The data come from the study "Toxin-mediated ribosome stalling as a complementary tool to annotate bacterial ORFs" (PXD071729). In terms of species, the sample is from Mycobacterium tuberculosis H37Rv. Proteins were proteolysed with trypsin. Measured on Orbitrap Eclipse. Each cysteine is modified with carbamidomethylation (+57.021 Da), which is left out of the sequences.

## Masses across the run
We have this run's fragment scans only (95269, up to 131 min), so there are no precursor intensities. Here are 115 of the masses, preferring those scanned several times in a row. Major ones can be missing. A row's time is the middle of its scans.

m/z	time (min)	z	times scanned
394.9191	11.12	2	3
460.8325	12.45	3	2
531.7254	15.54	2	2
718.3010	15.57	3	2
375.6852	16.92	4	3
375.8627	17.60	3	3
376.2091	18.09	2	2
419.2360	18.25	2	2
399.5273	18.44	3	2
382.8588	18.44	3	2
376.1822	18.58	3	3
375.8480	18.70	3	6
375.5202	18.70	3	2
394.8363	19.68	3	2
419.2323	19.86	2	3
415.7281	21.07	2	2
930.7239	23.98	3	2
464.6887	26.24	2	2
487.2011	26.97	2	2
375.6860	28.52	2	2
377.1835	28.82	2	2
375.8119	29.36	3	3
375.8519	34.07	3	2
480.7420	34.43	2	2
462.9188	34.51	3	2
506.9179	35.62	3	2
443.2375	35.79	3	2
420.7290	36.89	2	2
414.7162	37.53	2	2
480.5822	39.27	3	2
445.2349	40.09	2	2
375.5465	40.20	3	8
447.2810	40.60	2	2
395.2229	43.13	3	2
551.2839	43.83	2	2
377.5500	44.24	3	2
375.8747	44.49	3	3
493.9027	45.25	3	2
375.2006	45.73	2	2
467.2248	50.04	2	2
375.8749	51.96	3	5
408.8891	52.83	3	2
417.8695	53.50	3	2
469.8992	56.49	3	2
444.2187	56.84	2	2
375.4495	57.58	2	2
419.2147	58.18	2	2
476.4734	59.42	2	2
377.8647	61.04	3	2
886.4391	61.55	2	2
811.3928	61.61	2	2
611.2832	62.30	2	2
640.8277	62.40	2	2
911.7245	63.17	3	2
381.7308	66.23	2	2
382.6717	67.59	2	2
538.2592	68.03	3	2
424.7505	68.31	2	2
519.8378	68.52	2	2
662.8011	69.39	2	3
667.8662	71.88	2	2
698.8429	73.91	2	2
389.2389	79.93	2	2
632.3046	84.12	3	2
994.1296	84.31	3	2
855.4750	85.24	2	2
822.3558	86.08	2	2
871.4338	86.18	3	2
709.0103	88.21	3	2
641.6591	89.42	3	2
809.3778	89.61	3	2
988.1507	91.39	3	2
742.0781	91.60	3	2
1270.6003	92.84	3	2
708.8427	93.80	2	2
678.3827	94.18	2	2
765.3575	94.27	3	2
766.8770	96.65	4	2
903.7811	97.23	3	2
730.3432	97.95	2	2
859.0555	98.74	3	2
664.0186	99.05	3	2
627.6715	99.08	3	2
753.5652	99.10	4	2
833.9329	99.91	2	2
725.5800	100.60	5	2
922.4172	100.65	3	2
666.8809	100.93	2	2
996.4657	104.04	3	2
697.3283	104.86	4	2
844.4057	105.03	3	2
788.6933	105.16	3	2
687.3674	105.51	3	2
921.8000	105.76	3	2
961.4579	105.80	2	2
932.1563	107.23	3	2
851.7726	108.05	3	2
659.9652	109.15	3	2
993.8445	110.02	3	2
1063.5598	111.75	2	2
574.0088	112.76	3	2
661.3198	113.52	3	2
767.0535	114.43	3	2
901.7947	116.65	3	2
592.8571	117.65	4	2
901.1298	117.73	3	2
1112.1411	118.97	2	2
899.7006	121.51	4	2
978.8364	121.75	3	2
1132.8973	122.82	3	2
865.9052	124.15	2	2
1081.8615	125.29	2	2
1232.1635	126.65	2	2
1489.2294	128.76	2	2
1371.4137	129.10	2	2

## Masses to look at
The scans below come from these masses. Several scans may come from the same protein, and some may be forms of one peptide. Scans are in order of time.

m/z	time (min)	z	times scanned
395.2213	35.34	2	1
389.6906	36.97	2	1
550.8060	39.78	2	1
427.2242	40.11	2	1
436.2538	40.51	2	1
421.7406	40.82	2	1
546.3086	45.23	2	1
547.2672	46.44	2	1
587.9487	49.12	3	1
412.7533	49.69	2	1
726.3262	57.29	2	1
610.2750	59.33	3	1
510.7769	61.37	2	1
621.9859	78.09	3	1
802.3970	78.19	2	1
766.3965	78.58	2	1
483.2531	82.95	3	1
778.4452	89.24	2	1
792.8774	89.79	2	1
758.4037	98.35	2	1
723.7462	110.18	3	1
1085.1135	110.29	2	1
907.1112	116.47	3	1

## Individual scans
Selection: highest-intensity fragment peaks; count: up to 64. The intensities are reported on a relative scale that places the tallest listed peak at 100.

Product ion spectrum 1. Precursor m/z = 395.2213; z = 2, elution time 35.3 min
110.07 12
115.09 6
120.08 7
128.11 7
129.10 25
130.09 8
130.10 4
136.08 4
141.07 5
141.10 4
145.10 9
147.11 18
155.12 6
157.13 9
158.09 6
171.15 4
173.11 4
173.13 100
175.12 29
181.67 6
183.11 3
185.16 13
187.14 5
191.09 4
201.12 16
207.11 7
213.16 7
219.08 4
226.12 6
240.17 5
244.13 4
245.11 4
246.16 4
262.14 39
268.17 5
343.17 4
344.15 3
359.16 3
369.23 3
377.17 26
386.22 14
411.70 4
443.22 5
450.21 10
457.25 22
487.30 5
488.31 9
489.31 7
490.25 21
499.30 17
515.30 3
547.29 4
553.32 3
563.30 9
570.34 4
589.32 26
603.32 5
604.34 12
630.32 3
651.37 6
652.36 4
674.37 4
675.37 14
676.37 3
Identified fragments:
147.11 → y1
262.14 → y2
377.17 → y3
490.25 → y4
589.32 → y5
201.12 → b2
129.10 → y1-H2O
130.09 → y1-NH3
244.13 → y2-H2O
245.11 → y2-NH3
359.16 → y3-H2O
183.11 → b2-H2O
173.13 → a2
386.22 → parent-H2O^2+
185.16 → internal VL-CO
213.16 → internal VL
344.15 → internal LDD
443.22 → internal VLDD
ID: TVVLDDK
ID confidence: very strong
Other contenders: none
From: Methionine aminopeptidase 1 (map-1, P9WK21)

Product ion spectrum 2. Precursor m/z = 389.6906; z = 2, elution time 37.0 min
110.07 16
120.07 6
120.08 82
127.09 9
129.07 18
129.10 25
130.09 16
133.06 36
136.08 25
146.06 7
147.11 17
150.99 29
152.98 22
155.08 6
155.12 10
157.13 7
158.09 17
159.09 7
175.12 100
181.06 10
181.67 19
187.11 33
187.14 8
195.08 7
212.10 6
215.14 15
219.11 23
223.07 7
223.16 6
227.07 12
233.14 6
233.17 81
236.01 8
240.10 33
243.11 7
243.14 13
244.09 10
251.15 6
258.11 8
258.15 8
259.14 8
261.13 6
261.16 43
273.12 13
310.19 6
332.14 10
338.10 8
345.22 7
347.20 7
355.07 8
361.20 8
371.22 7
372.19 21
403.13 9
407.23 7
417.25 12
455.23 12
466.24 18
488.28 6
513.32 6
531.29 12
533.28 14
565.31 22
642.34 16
Identified fragments: no ion series assigned
ID: no peptide assigned

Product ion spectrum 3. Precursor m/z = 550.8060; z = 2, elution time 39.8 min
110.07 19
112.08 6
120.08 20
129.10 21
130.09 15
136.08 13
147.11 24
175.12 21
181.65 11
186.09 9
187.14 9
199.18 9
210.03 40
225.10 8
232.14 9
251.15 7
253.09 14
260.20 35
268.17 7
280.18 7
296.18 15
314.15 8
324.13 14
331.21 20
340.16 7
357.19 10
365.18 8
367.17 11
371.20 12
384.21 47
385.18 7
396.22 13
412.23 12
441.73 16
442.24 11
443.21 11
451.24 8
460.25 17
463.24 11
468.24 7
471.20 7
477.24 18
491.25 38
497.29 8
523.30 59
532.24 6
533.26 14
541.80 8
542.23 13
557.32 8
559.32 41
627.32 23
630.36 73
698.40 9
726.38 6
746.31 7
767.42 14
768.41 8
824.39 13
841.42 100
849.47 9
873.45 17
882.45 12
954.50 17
Identified fragments:
147.11 → y1
260.20 → y2
371.20 → b3
442.24 → b4
627.32 → b6
726.38 → b7
841.42 → b8
954.50 → b9
129.10 → y1-H2O
130.09 → y1-NH3
824.39 → b8-NH3
698.40 → a7
541.80 → parent-H2O^2+
ID: RVDAANVDLK
ID confidence: very strong
Other contenders: none
From: Probable pyruvate formate lyase activating protein PflA (Formate acetyltransferase activating enzyme) ([pyruvate formate-lyase] activating enzyme) (pflA, P95188)
Looks chimeric with: FADHAVEVGR/2 at m/z 550.78, with y1 175.12, y2 232.14, y3 331.21, y4 460.25, b4 471.20, y5 559.32, y6 630.36, y7 767.42, y8 882.45

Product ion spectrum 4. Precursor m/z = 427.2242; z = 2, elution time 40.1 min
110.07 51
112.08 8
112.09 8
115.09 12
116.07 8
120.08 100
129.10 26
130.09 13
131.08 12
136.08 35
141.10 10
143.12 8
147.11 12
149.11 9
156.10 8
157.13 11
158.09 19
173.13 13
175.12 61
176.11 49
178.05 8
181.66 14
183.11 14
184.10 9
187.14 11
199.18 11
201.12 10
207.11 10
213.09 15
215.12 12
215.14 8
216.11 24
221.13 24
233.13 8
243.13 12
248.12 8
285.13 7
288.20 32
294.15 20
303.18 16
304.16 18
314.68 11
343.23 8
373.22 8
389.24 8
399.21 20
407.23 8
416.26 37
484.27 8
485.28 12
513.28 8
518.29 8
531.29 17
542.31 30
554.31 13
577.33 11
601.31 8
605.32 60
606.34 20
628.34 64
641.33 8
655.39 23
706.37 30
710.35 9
Identified fragments:
175.12 → y1
288.20 → y2
518.29 → y4
605.32 → y5
706.37 → y6
158.09 → y1-NH3
221.13 → a2
112.09 → Imm-R-NH3
120.08 → Imm-F
ID: FTSTELR
ID confidence: strong
Other contenders: none
From: 3-[(3aS,4S,7aS)-7a-methyl-1,5-dioxo-octahydro-1H-inden-4-yl]propanoyl:CoA ligase (fadD3, P96843)

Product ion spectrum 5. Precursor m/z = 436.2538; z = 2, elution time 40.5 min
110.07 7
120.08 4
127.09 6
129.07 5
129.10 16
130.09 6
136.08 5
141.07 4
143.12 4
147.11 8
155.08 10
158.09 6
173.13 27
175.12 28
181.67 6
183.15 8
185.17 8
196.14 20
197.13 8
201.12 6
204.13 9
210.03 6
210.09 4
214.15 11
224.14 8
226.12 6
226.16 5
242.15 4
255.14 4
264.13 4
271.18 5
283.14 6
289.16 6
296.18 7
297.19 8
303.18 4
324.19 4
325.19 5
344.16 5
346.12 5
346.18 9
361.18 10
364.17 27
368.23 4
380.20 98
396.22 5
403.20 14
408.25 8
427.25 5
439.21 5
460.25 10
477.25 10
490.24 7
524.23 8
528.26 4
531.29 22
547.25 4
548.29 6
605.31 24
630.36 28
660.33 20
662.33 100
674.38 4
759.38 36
Identified fragments:
175.12 → y1
361.18 → y3
460.25 → y4
531.29 → y5
630.36 → y6
242.15 → b2
158.09 → y1-NH3
344.16 → y3-NH3
224.14 → b2-H2O
324.19 → b3-NH3
214.15 → a2
427.25 → parent-H2O^2+
ID: QIVAVADR
ID confidence: very strong
Other contenders: none
From: Uncharacterized HTH-type transcriptional regulator Rv2250c (Rv2250c, P9WMC5)
Looks chimeric with: IPGGALCGK/2 at m/z 436.74, with y1 147.11, y2 204.13, b4 325.19, y3 364.17, b5 396.22, y4 477.25, y5 548.29, y6 605.31, y7 662.33, y8 759.38

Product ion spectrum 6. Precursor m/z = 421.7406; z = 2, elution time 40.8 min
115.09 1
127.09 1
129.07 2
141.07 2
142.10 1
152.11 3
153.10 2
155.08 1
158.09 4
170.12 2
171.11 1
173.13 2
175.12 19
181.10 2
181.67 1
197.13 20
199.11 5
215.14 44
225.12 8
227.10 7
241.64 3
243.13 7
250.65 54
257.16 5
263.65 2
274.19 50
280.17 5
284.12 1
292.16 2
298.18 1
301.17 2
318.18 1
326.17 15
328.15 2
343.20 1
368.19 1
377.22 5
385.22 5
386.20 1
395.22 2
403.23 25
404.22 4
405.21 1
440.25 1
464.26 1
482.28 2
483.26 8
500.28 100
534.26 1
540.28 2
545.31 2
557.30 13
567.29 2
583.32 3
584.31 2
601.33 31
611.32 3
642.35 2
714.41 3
Identified fragments:
175.12 → y1
403.23 → y3
545.31 → y5
642.35 → y6
298.18 → b3
440.25 → b5
158.09 → y1-NH3
385.22 → y3-H2O
386.20 → y3-NH3
280.17 → b3-H2O
173.13 → a2
ID: TVPAALDR
ID confidence: strong
Other contenders: none
From: 3-[(3aS,4S,7aS)-7a-methyl-1,5-dioxo-octahydro-1H-inden-4-yl]propanoyl:CoA ligase (fadD3, P96843)

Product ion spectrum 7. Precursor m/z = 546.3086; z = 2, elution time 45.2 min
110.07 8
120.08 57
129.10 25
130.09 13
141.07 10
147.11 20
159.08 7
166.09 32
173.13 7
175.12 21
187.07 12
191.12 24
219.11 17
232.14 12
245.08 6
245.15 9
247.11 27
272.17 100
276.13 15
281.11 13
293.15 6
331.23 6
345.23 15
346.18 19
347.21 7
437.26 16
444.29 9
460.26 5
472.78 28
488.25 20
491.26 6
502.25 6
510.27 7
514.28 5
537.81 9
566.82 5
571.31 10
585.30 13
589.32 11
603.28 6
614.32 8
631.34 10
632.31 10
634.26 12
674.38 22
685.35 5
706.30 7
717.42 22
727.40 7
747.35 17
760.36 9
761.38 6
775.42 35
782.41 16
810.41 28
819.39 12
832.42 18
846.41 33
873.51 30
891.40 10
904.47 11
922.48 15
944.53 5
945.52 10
Identified fragments:
147.11 → y1
331.23 → y3
589.32 → y5
717.42 → y6
873.51 → y8
437.26 → y8^2+
944.53 → y9
472.78 → y9^2+
219.11 → b2
276.13 → b3
761.38 → b7
832.42 → b8
129.10 → y1-H2O
130.09 → y1-NH3
571.31 → y5-H2O
191.12 → a2
120.08 → Imm-F
ID: FAGVKEEAIK
ID confidence: very strong
Other contenders: none
From: DUF3263 domain-containing protein (Rv0430, P96276)
Looks chimeric with: ADETETVLGR/2 at m/z 545.77, with y1 175.12, b2 187.07, y2 232.14, y3 345.23, y4 444.29, y6 674.38, y8 904.47

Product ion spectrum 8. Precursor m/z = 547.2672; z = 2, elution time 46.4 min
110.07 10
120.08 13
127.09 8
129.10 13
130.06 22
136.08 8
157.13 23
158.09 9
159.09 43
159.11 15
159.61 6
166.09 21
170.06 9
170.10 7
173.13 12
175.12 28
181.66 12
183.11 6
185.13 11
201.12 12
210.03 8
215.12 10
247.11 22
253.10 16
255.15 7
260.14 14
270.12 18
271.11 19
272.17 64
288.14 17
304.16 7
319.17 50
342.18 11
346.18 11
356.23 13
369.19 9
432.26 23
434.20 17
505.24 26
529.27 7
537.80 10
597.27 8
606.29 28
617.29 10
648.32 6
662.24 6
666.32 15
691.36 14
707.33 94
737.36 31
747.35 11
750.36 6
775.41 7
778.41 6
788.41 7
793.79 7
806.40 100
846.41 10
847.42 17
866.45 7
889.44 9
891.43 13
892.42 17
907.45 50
Identified fragments:
175.12 → y1
319.17 → y3
434.20 → y4
505.24 → y5
606.29 → y6
707.33 → y7
806.40 → y8
907.45 → y9
288.14 → b2
158.09 → y1-NH3
889.44 → y9-H2O
270.12 → b2-H2O
369.19 → b3-H2O
260.14 → a2
173.13 → internal TV-CO
183.11 → internal TV-H2O
201.12 → internal TV
159.09 → Imm-W
ID: WTVTTADGSR
ID confidence: very strong
Other contenders: none
From: Methionine aminopeptidase 1 (map-1, P9WK21)

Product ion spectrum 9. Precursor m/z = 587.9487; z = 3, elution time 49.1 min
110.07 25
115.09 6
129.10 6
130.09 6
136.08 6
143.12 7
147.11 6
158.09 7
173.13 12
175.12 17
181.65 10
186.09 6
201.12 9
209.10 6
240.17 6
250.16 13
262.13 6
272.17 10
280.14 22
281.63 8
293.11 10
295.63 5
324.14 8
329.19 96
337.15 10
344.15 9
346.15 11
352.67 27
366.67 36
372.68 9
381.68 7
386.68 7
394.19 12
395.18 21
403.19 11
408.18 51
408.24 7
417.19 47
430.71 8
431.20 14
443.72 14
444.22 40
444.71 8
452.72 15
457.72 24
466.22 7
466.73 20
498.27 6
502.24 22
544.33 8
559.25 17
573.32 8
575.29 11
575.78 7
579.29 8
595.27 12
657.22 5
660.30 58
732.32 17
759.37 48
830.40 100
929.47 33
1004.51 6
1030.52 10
Identified fragments:
175.12 → y1
272.17 → y2
329.19 → y3
444.22 → y4
559.25 → y5
660.30 → y6
759.37 → y7
830.40 → y8
929.47 → y9
1030.52 → y10
280.14 → b3
466.22 → b4
595.27 → b5
732.32 → b6
366.67 → b6^2+
417.19 → b7^2+
466.73 → b8^2+
502.24 → b9^2+
158.09 → y1-NH3
575.29 → y11-H2O^2+
575.78 → y11-NH3^2+
262.13 → b3-H2O
408.18 → b7-H2O^2+
457.72 → b8-H2O^2+
115.09 → a2
173.13 → internal TV-CO
201.12 → internal TV
209.10 → internal AH
324.14 → internal HW
110.07 → Imm-H
ID: AAHWEHTVAVTDDGPR
ID confidence: very strong
Other contenders: none
From: Methionine aminopeptidase 1 (map-1, P9WK21)

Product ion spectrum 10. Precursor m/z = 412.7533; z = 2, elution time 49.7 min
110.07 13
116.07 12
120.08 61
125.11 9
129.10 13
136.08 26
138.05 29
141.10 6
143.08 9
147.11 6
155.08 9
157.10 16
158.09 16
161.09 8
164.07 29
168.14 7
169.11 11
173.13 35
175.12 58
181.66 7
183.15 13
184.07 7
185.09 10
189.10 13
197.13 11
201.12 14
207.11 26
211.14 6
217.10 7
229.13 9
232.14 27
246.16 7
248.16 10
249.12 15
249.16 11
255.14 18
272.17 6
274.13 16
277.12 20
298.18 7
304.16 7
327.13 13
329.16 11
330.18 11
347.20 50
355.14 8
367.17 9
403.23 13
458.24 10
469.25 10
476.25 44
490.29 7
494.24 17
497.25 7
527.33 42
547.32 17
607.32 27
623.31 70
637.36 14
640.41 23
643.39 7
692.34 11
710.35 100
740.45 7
Identified fragments:
175.12 → y1
272.17 → y2
527.33 → y5
640.41 → y6
185.09 → b2
298.18 → b3
158.09 → y1-NH3
255.14 → y2-NH3
157.10 → a2
ID: SPILAAPR
ID confidence: strong
Other contenders: none
From: Uncharacterized protein (ERS007688_03309, A0A654TRS4)

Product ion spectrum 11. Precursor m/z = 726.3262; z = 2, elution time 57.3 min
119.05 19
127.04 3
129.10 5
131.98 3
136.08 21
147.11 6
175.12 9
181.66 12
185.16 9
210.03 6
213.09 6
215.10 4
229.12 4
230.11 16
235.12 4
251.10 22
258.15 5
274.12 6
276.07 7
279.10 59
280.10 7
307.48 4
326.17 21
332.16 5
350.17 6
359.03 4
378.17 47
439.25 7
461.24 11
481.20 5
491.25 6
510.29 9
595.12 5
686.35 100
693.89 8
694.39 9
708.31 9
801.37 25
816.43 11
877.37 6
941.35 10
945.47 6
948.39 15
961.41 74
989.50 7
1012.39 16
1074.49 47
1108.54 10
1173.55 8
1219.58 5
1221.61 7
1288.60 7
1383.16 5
Identified fragments:
147.11 → y1
461.24 → y4
686.35 → y6
801.37 → y7
961.41 → y8
481.20 → y8^2+
1074.49 → y9
1173.55 → y10
1288.60 → y11
279.10 → b2
378.17 → b3
491.25 → b4
129.10 → y1-H2O
258.15 → y2-H2O
251.10 → a2
350.17 → a3
213.09 → internal DP
215.10 → internal DV
276.07 → internal CD
136.08 → Imm-Y
ID: YDVLCDPQNAEK
ID confidence: very strong
Other contenders: none
From: Probable transmembrane protein (Rv1234, O50451)

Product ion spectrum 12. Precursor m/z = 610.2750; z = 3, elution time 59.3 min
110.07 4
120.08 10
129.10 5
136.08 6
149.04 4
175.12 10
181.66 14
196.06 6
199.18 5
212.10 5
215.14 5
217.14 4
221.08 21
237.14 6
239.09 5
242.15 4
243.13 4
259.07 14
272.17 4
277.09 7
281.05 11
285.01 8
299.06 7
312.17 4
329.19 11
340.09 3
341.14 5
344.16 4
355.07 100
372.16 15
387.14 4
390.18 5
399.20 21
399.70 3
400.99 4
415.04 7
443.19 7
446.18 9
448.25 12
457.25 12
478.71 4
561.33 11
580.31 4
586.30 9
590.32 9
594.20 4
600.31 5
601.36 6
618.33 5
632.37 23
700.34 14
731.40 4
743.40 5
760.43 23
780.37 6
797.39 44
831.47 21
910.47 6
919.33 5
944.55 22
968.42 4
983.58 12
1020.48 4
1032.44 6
Identified fragments:
175.12 → y1
329.19 → y3
457.25 → y5
586.30 → y6
700.34 → y7
797.39 → y8
399.20 → y8^2+
910.47 → y9
1032.44 → b8
312.17 → y3-NH3
780.37 → y8-NH3
212.10 → b2-CH4SO
259.07 → b2-NH3
341.14 → internal PNE
110.07 → Imm-H
120.08 → Imm-F
ID: QM[+15.9949]HM[+15.9949]DPFLPNEGAPGR
ID confidence: strong
Other contenders: none
From: Methionine aminopeptidase 1 (map-1, P9WK21)

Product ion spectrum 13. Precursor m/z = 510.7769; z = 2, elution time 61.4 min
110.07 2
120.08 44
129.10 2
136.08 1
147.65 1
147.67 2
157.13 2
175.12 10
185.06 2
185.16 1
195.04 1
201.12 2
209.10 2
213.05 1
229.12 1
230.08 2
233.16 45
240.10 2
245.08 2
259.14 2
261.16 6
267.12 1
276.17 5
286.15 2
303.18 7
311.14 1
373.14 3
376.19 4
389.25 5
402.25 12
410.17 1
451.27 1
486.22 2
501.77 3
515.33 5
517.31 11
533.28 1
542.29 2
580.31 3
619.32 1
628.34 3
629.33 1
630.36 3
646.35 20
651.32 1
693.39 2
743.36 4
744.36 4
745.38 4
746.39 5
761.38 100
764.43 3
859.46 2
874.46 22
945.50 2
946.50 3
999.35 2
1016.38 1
Identified fragments:
175.12 → y1
451.27 → y3
580.31 → y4
693.39 → y5
764.43 → y6
240.10 → b2-NH3
311.14 → b3-NH3
501.77 → parent-H2O^2+
136.08 → Imm-Y
ID: QQALEYLR
ID confidence: strong
Other contenders: none
From: Long-chain-fatty-acid--CoA ligase FadD13 (fadD35, I6Y0X0)
Looks chimeric with: DNM[+15.9949]AHSLDDLVQR/3 at m/z 510.57, with b2 230.08, y2 303.18, y3 402.25, y4 515.33, y5 630.36, y6 745.38, y8 945.50

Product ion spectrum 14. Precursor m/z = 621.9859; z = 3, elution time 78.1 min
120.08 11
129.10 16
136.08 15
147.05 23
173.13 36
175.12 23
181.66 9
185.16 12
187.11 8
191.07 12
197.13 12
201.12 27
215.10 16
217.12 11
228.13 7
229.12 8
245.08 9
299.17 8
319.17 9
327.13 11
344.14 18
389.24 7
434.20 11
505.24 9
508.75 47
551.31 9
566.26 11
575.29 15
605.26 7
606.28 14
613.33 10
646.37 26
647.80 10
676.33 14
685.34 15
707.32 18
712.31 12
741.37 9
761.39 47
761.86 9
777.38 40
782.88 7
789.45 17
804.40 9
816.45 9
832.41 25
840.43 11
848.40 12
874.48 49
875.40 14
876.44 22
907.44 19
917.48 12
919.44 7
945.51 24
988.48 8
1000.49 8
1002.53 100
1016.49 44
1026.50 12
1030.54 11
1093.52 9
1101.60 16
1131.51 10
Against scan 8, the neutral mass is about 770.42 Da heavier. Shared peaks include that scan's y1, y3, y4, y5, y6, y7 and y9.
Identified fragments:
175.12 → y1
319.17 → y3
434.20 → y4
505.24 → y5
606.28 → y6
707.32 → y7
907.44 → y9
1093.52 → y10
782.88 → y14^2+
832.41 → y15^2+
201.12 → b2
173.13 → a2
ID: TVVLDDKWTVTTADGSR
ID confidence: very strong
Other contenders: none
From: Methionine aminopeptidase 1 (map-1, P9WK21)
Looks chimeric with: VDEVEYDPAYHELMR/3 at m/z 622.62, with b2 215.10, b3 344.14, y5 685.34, y6 848.40, y8 1016.49

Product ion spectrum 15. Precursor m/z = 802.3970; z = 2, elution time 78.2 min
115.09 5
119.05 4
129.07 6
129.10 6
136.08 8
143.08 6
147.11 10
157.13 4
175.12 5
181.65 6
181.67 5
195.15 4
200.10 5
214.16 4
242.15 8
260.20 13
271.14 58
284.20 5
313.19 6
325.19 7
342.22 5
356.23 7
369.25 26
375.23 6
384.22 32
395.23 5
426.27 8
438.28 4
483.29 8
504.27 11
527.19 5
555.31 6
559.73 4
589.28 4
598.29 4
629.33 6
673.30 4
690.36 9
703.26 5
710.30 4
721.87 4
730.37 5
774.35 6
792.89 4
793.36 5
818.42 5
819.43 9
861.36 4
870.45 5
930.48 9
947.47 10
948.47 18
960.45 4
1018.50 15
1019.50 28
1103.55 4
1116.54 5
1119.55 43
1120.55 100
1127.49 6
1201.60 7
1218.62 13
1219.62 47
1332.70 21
Identified fragments:
175.12 → y1
818.42 → y8
1120.55 → y11
1219.62 → y12
271.14 → b3
598.29 → b7
1201.60 → y12-H2O
ID: NVGGGVNGMVSAGESLR
ID confidence: strong
Other contenders: none
From: Uncharacterized protein (ERS007679_02827, A0A655FMB2)

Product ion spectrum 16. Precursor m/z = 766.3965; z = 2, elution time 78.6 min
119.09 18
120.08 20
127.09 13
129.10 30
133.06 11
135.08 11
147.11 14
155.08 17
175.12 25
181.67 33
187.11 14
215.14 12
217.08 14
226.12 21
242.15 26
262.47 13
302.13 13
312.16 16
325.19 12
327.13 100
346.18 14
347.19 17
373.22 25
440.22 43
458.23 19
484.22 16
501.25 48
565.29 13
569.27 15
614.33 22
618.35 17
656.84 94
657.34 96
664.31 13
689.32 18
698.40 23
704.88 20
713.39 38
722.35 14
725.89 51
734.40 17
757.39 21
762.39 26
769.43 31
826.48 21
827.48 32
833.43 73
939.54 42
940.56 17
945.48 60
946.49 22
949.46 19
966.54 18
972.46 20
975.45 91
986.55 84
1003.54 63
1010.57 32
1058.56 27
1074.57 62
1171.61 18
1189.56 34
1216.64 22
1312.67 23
Identified fragments:
175.12 → y1
346.18 → y3
762.39 → y7
833.43 → y8
1003.54 → y10
1074.57 → y11
217.08 → b2
458.23 → b4
769.43 → y8-CH4SO
939.54 → y10-CH4SO
1010.57 → y11-CH4SO
312.16 → b3-H2O
440.22 → b4-H2O
734.40 → parent-CH4SO^2+
757.39 → parent-H2O^2+
ID: ESLQAGIAAM[+15.9949]VVGNR
ID confidence: very strong
Other contenders: none
From: Methionine aminopeptidase 1 (map-1, P9WK21)

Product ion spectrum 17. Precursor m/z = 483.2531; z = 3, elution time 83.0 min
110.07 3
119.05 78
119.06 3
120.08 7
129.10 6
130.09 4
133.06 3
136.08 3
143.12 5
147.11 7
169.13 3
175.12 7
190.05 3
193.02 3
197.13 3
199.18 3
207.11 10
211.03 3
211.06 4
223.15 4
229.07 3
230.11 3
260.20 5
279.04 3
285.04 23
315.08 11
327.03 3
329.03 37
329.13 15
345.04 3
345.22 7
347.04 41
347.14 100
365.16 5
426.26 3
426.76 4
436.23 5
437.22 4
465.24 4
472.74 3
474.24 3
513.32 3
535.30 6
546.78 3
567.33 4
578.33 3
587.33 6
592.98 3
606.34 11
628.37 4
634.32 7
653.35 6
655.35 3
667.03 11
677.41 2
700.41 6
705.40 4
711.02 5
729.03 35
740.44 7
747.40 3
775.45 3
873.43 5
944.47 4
Identified fragments:
175.12 → y1
345.22 → y3
653.35 → y7
873.43 → y9
437.22 → y9^2+
944.47 → y10
472.74 → y10^2+
207.11 → a2
110.07 → Imm-H
120.08 → Imm-F
136.08 → Imm-Y
ID: SFGIVAGYGGHGIGR
ID confidence: strong
Other contenders: none
From: Methionine aminopeptidase 1 (map-1, P9WK21)

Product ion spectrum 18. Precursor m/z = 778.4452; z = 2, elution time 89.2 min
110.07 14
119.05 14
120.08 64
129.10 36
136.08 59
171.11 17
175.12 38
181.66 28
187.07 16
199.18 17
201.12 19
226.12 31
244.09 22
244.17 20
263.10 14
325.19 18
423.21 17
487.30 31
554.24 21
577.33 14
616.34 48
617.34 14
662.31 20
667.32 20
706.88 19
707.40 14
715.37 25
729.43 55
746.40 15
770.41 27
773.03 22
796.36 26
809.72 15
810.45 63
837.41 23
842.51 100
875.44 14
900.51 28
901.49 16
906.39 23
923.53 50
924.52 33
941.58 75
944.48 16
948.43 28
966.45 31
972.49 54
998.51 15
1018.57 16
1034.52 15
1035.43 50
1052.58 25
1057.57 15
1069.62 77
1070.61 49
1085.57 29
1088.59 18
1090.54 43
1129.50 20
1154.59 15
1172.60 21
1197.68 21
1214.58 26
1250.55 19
Identified fragments:
175.12 → y1
487.30 → y5
616.34 → y6
729.43 → y7
842.51 → y8
941.58 → y9
171.11 → b2
810.45 → b8-NH3
244.17 → a3
ID: LGTSQQVLIEGLAAR
ID confidence: very strong
Other contenders: none
From: Uncharacterized HTH-type transcriptional regulator Rv2250c (Rv2250c, P9WMC5)
Looks chimeric with: RLEIEEMALSKEEDEASAER/3 at m/z 779.04, with y6 662.31, b6 770.41, y8 906.39, b8 972.49, b9 1085.57, b10 1172.60, y11 1250.55

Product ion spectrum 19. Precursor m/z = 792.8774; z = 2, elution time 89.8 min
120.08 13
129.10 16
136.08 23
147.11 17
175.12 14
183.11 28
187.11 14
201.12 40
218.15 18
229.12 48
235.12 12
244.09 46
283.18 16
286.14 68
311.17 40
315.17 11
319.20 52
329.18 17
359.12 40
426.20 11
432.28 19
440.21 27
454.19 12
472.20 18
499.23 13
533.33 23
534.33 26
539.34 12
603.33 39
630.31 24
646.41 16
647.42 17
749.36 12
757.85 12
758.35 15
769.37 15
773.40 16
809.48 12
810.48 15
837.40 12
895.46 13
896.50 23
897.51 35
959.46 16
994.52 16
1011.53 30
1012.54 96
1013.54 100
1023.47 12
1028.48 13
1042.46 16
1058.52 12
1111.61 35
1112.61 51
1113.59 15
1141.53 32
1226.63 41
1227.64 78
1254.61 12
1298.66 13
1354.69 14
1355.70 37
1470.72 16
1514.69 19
Identified fragments: no ion series assigned
ID: none found
Seems to contain ions of: LDGADVDSYLTITAK/2 at m/z 791.40, with y1 147.11, y2 218.15, b2 229.12, b3 286.14, y3 319.20, y4 432.28, b5 472.20, y5 533.33, y6 646.41, y7 809.48, y8 896.50, y9 1011.53

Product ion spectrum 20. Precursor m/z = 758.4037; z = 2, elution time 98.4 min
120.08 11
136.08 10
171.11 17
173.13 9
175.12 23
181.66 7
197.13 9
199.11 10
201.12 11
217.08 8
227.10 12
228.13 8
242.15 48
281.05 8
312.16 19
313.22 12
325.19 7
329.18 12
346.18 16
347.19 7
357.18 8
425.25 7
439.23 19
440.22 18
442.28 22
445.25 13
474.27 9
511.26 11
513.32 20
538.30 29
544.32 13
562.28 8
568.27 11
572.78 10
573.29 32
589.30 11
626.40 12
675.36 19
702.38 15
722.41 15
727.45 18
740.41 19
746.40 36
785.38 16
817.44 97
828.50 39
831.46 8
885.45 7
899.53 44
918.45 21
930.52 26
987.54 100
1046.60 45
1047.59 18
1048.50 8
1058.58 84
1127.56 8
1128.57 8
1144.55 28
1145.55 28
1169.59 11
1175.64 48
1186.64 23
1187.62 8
Compared with scan 16, this peptide measures about 15.99 Da lighter. The peaks in common include scan 16's b2, y1 and y3. Shifted by that mass: that scan's y7 to 746.40, y8 to 817.44, y10 to 987.54, y11 to 1058.58.
Identified fragments:
175.12 → y1
346.18 → y3
445.25 → y4
544.32 → y5
675.36 → y6
746.40 → y7
817.44 → y8
930.52 → y9
987.54 → y10
1058.58 → y11
1186.64 → y12
217.08 → b2
312.16 → b3-H2O
440.22 → b4-H2O
511.26 → b5-H2O
568.27 → b6-H2O
173.13 → internal SL-CO
201.12 → internal SL
329.18 → internal SLQ
ID: ESLQAGIAAMVVGNR
ID confidence: very strong
Other contenders: none
From: Methionine aminopeptidase 1 (map-1, P9WK21)
Looks chimeric with: IGAVEFATTIAPGLR/2 at m/z 758.43, with b2 171.11, b3 242.15, y4 442.28, y5 513.32, y6 626.40, y7 727.45, y8 828.50, y9 899.53, y10 1046.60, y11 1175.64

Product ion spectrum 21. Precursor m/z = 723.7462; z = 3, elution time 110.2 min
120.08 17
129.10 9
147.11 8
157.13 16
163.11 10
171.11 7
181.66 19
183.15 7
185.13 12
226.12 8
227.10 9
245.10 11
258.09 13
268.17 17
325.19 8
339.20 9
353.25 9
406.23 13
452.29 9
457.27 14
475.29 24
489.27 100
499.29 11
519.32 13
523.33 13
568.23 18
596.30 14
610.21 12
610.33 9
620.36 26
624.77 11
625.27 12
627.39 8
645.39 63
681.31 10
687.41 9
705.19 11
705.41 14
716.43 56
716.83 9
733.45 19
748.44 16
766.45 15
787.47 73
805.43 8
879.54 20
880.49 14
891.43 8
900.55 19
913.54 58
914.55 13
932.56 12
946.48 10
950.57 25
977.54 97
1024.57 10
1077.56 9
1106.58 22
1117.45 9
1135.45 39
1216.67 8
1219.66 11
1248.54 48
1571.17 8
Identified fragments:
147.11 → y1
406.23 → y4
519.32 → y5
620.36 → y6
733.45 → y7
880.49 → y8
977.54 → y9
489.27 → y9^2+
1106.58 → y10
1219.66 → y11
610.33 → y11^2+
268.17 → b3
452.29 → b5
523.33 → b6
766.45 → b9
879.54 → b10
950.57 → b11
129.10 → y1-H2O
716.43 → y7-NH3
913.54 → y9-CH4SO
457.27 → y9-CH4SO^2+
748.44 → b9-H2O
932.56 → b11-H2O
157.13 → internal LA-CO
171.11 → internal LG
185.13 → internal LA
227.10 → internal EP
245.10 → internal PM[+15.9949]
ID: GPLLAAGSVLAIEPM[+15.9949]LTLGTTK
ID confidence: very strong
Other contenders: none
From: Methionine aminopeptidase 1 (map-1, P9WK21)

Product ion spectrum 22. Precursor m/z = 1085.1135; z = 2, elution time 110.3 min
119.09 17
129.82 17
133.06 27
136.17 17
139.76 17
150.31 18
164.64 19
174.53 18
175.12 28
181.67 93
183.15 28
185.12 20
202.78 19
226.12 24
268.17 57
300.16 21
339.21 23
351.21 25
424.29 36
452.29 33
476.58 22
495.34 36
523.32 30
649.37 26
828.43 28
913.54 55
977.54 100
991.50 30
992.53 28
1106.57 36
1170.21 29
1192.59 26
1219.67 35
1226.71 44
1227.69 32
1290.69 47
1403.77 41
The same neutral mass as scan 21, in a different charge state and at about the same time. Recurring here: that scan's b3, b5, b6, y9, y10 and y11.
Identified fragments:
977.54 → y9
1106.57 → y10
1219.67 → y11
1290.69 → y12
1403.77 → y13
268.17 → b3
452.29 → b5
523.32 → b6
913.54 → y9-CH4SO
649.37 → b8-H2O
424.29 → a5
ID: GPLLAAGSVLAIEPM[+15.9949]LTLGTTK
ID confidence: strong
Other contenders: none
From: Methionine aminopeptidase 1 (map-1, P9WK21)

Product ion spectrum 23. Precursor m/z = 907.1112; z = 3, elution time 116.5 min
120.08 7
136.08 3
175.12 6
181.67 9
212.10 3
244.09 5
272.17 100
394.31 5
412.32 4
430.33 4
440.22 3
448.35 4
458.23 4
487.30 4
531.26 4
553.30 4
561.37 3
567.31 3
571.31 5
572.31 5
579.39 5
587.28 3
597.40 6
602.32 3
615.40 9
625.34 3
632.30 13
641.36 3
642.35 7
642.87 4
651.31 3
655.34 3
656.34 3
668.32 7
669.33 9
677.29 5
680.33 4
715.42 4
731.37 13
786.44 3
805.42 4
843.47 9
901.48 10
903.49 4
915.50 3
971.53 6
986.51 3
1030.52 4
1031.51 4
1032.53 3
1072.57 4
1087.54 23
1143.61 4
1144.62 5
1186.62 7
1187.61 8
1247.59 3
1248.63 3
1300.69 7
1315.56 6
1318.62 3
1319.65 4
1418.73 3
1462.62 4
Identified fragments:
175.12 → y1
487.30 → y5
602.32 → y6
715.42 → y7
786.44 → y8
843.47 → y9
971.53 → y11
1072.57 → y12
1143.61 → y13
572.31 → y13^2+
120.08 → Imm-F
1144.62 → y13 13C
ID: VPVEADDGTWDEFIATGAGALDAVAAR selected as M+2
ID confidence: strong
Other contenders: none
From: 3-[(3aS,4S,7aS)-7a-methyl-1,5-dioxo-octahydro-1H-inden-4-yl]propanoyl:CoA ligase (fadD3, P96843)

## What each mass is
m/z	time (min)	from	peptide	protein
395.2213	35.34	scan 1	TVVLDDK	map-1
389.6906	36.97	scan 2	no label	-
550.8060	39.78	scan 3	RVDAANVDLK	pflA
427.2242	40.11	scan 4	FTSTELR	fadD3
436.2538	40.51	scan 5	QIVAVADR	Rv2250c
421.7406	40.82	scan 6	TVPAALDR	fadD3
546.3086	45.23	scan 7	FAGVKEEAIK	DUF3263 domain-containing protein (P96276)
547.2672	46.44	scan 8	WTVTTADGSR	map-1
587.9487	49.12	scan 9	AAHWEHTVAVTDDGPR	map-1
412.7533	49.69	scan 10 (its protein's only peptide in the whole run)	SPILAAPR	Uncharacterized protein (A0A654TRS4) (rests on one peptide)
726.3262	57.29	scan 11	YDVLCDPQNAEK	Probable transmembrane protein (O50451)
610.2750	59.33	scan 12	QM[+15.9949]HM[+15.9949]DPFLPNEGAPGR	map-1
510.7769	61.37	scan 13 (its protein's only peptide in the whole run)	QQALEYLR	fadD35 (rests on one peptide)
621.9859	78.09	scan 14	TVVLDDKWTVTTADGSR	map-1
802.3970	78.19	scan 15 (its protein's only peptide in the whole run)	NVGGGVNGMVSAGESLR	Uncharacterized protein (A0A655FMB2) (rests on one peptide)
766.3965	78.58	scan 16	ESLQAGIAAM[+15.9949]VVGNR	map-1
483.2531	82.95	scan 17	SFGIVAGYGGHGIGR	map-1
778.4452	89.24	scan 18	LGTSQQVLIEGLAAR	Rv2250c
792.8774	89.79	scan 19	no label	-
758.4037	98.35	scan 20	ESLQAGIAAMVVGNR	map-1
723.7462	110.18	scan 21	GPLLAAGSVLAIEPM[+15.9949]LTLGTTK	map-1
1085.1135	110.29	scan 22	GPLLAAGSVLAIEPM[+15.9949]LTLGTTK	map-1
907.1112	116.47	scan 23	VPVEADDGTWDEFIATGAGALDAVAAR selected as M+2	fadD3

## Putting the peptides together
- Scans 1, 8, 9, 12, 14, 16, 17, 20, 21 and 22: 8 peptides of Methionine aminopeptidase 1 (map-1, P9WK21). These scans cover residues 140-154 and 176-261 of its 266 residues.
- Scans 4, 6 and 23: 3 peptides of 3-[(3aS,4S,7aS)-7a-methyl-1,5-dioxo-octahydro-1H-inden-4-yl]propanoyl:CoA ligase (fadD3, P96843). These scans cover residues 7-14, 32-38 and 136-162 of its 507 residues.
- Scans 5 and 18: 2 peptides of Uncharacterized HTH-type transcriptional regulator Rv2250c (Rv2250c, P9WMC5). These scans cover residues 86-93 and 117-131 of its 189 residues.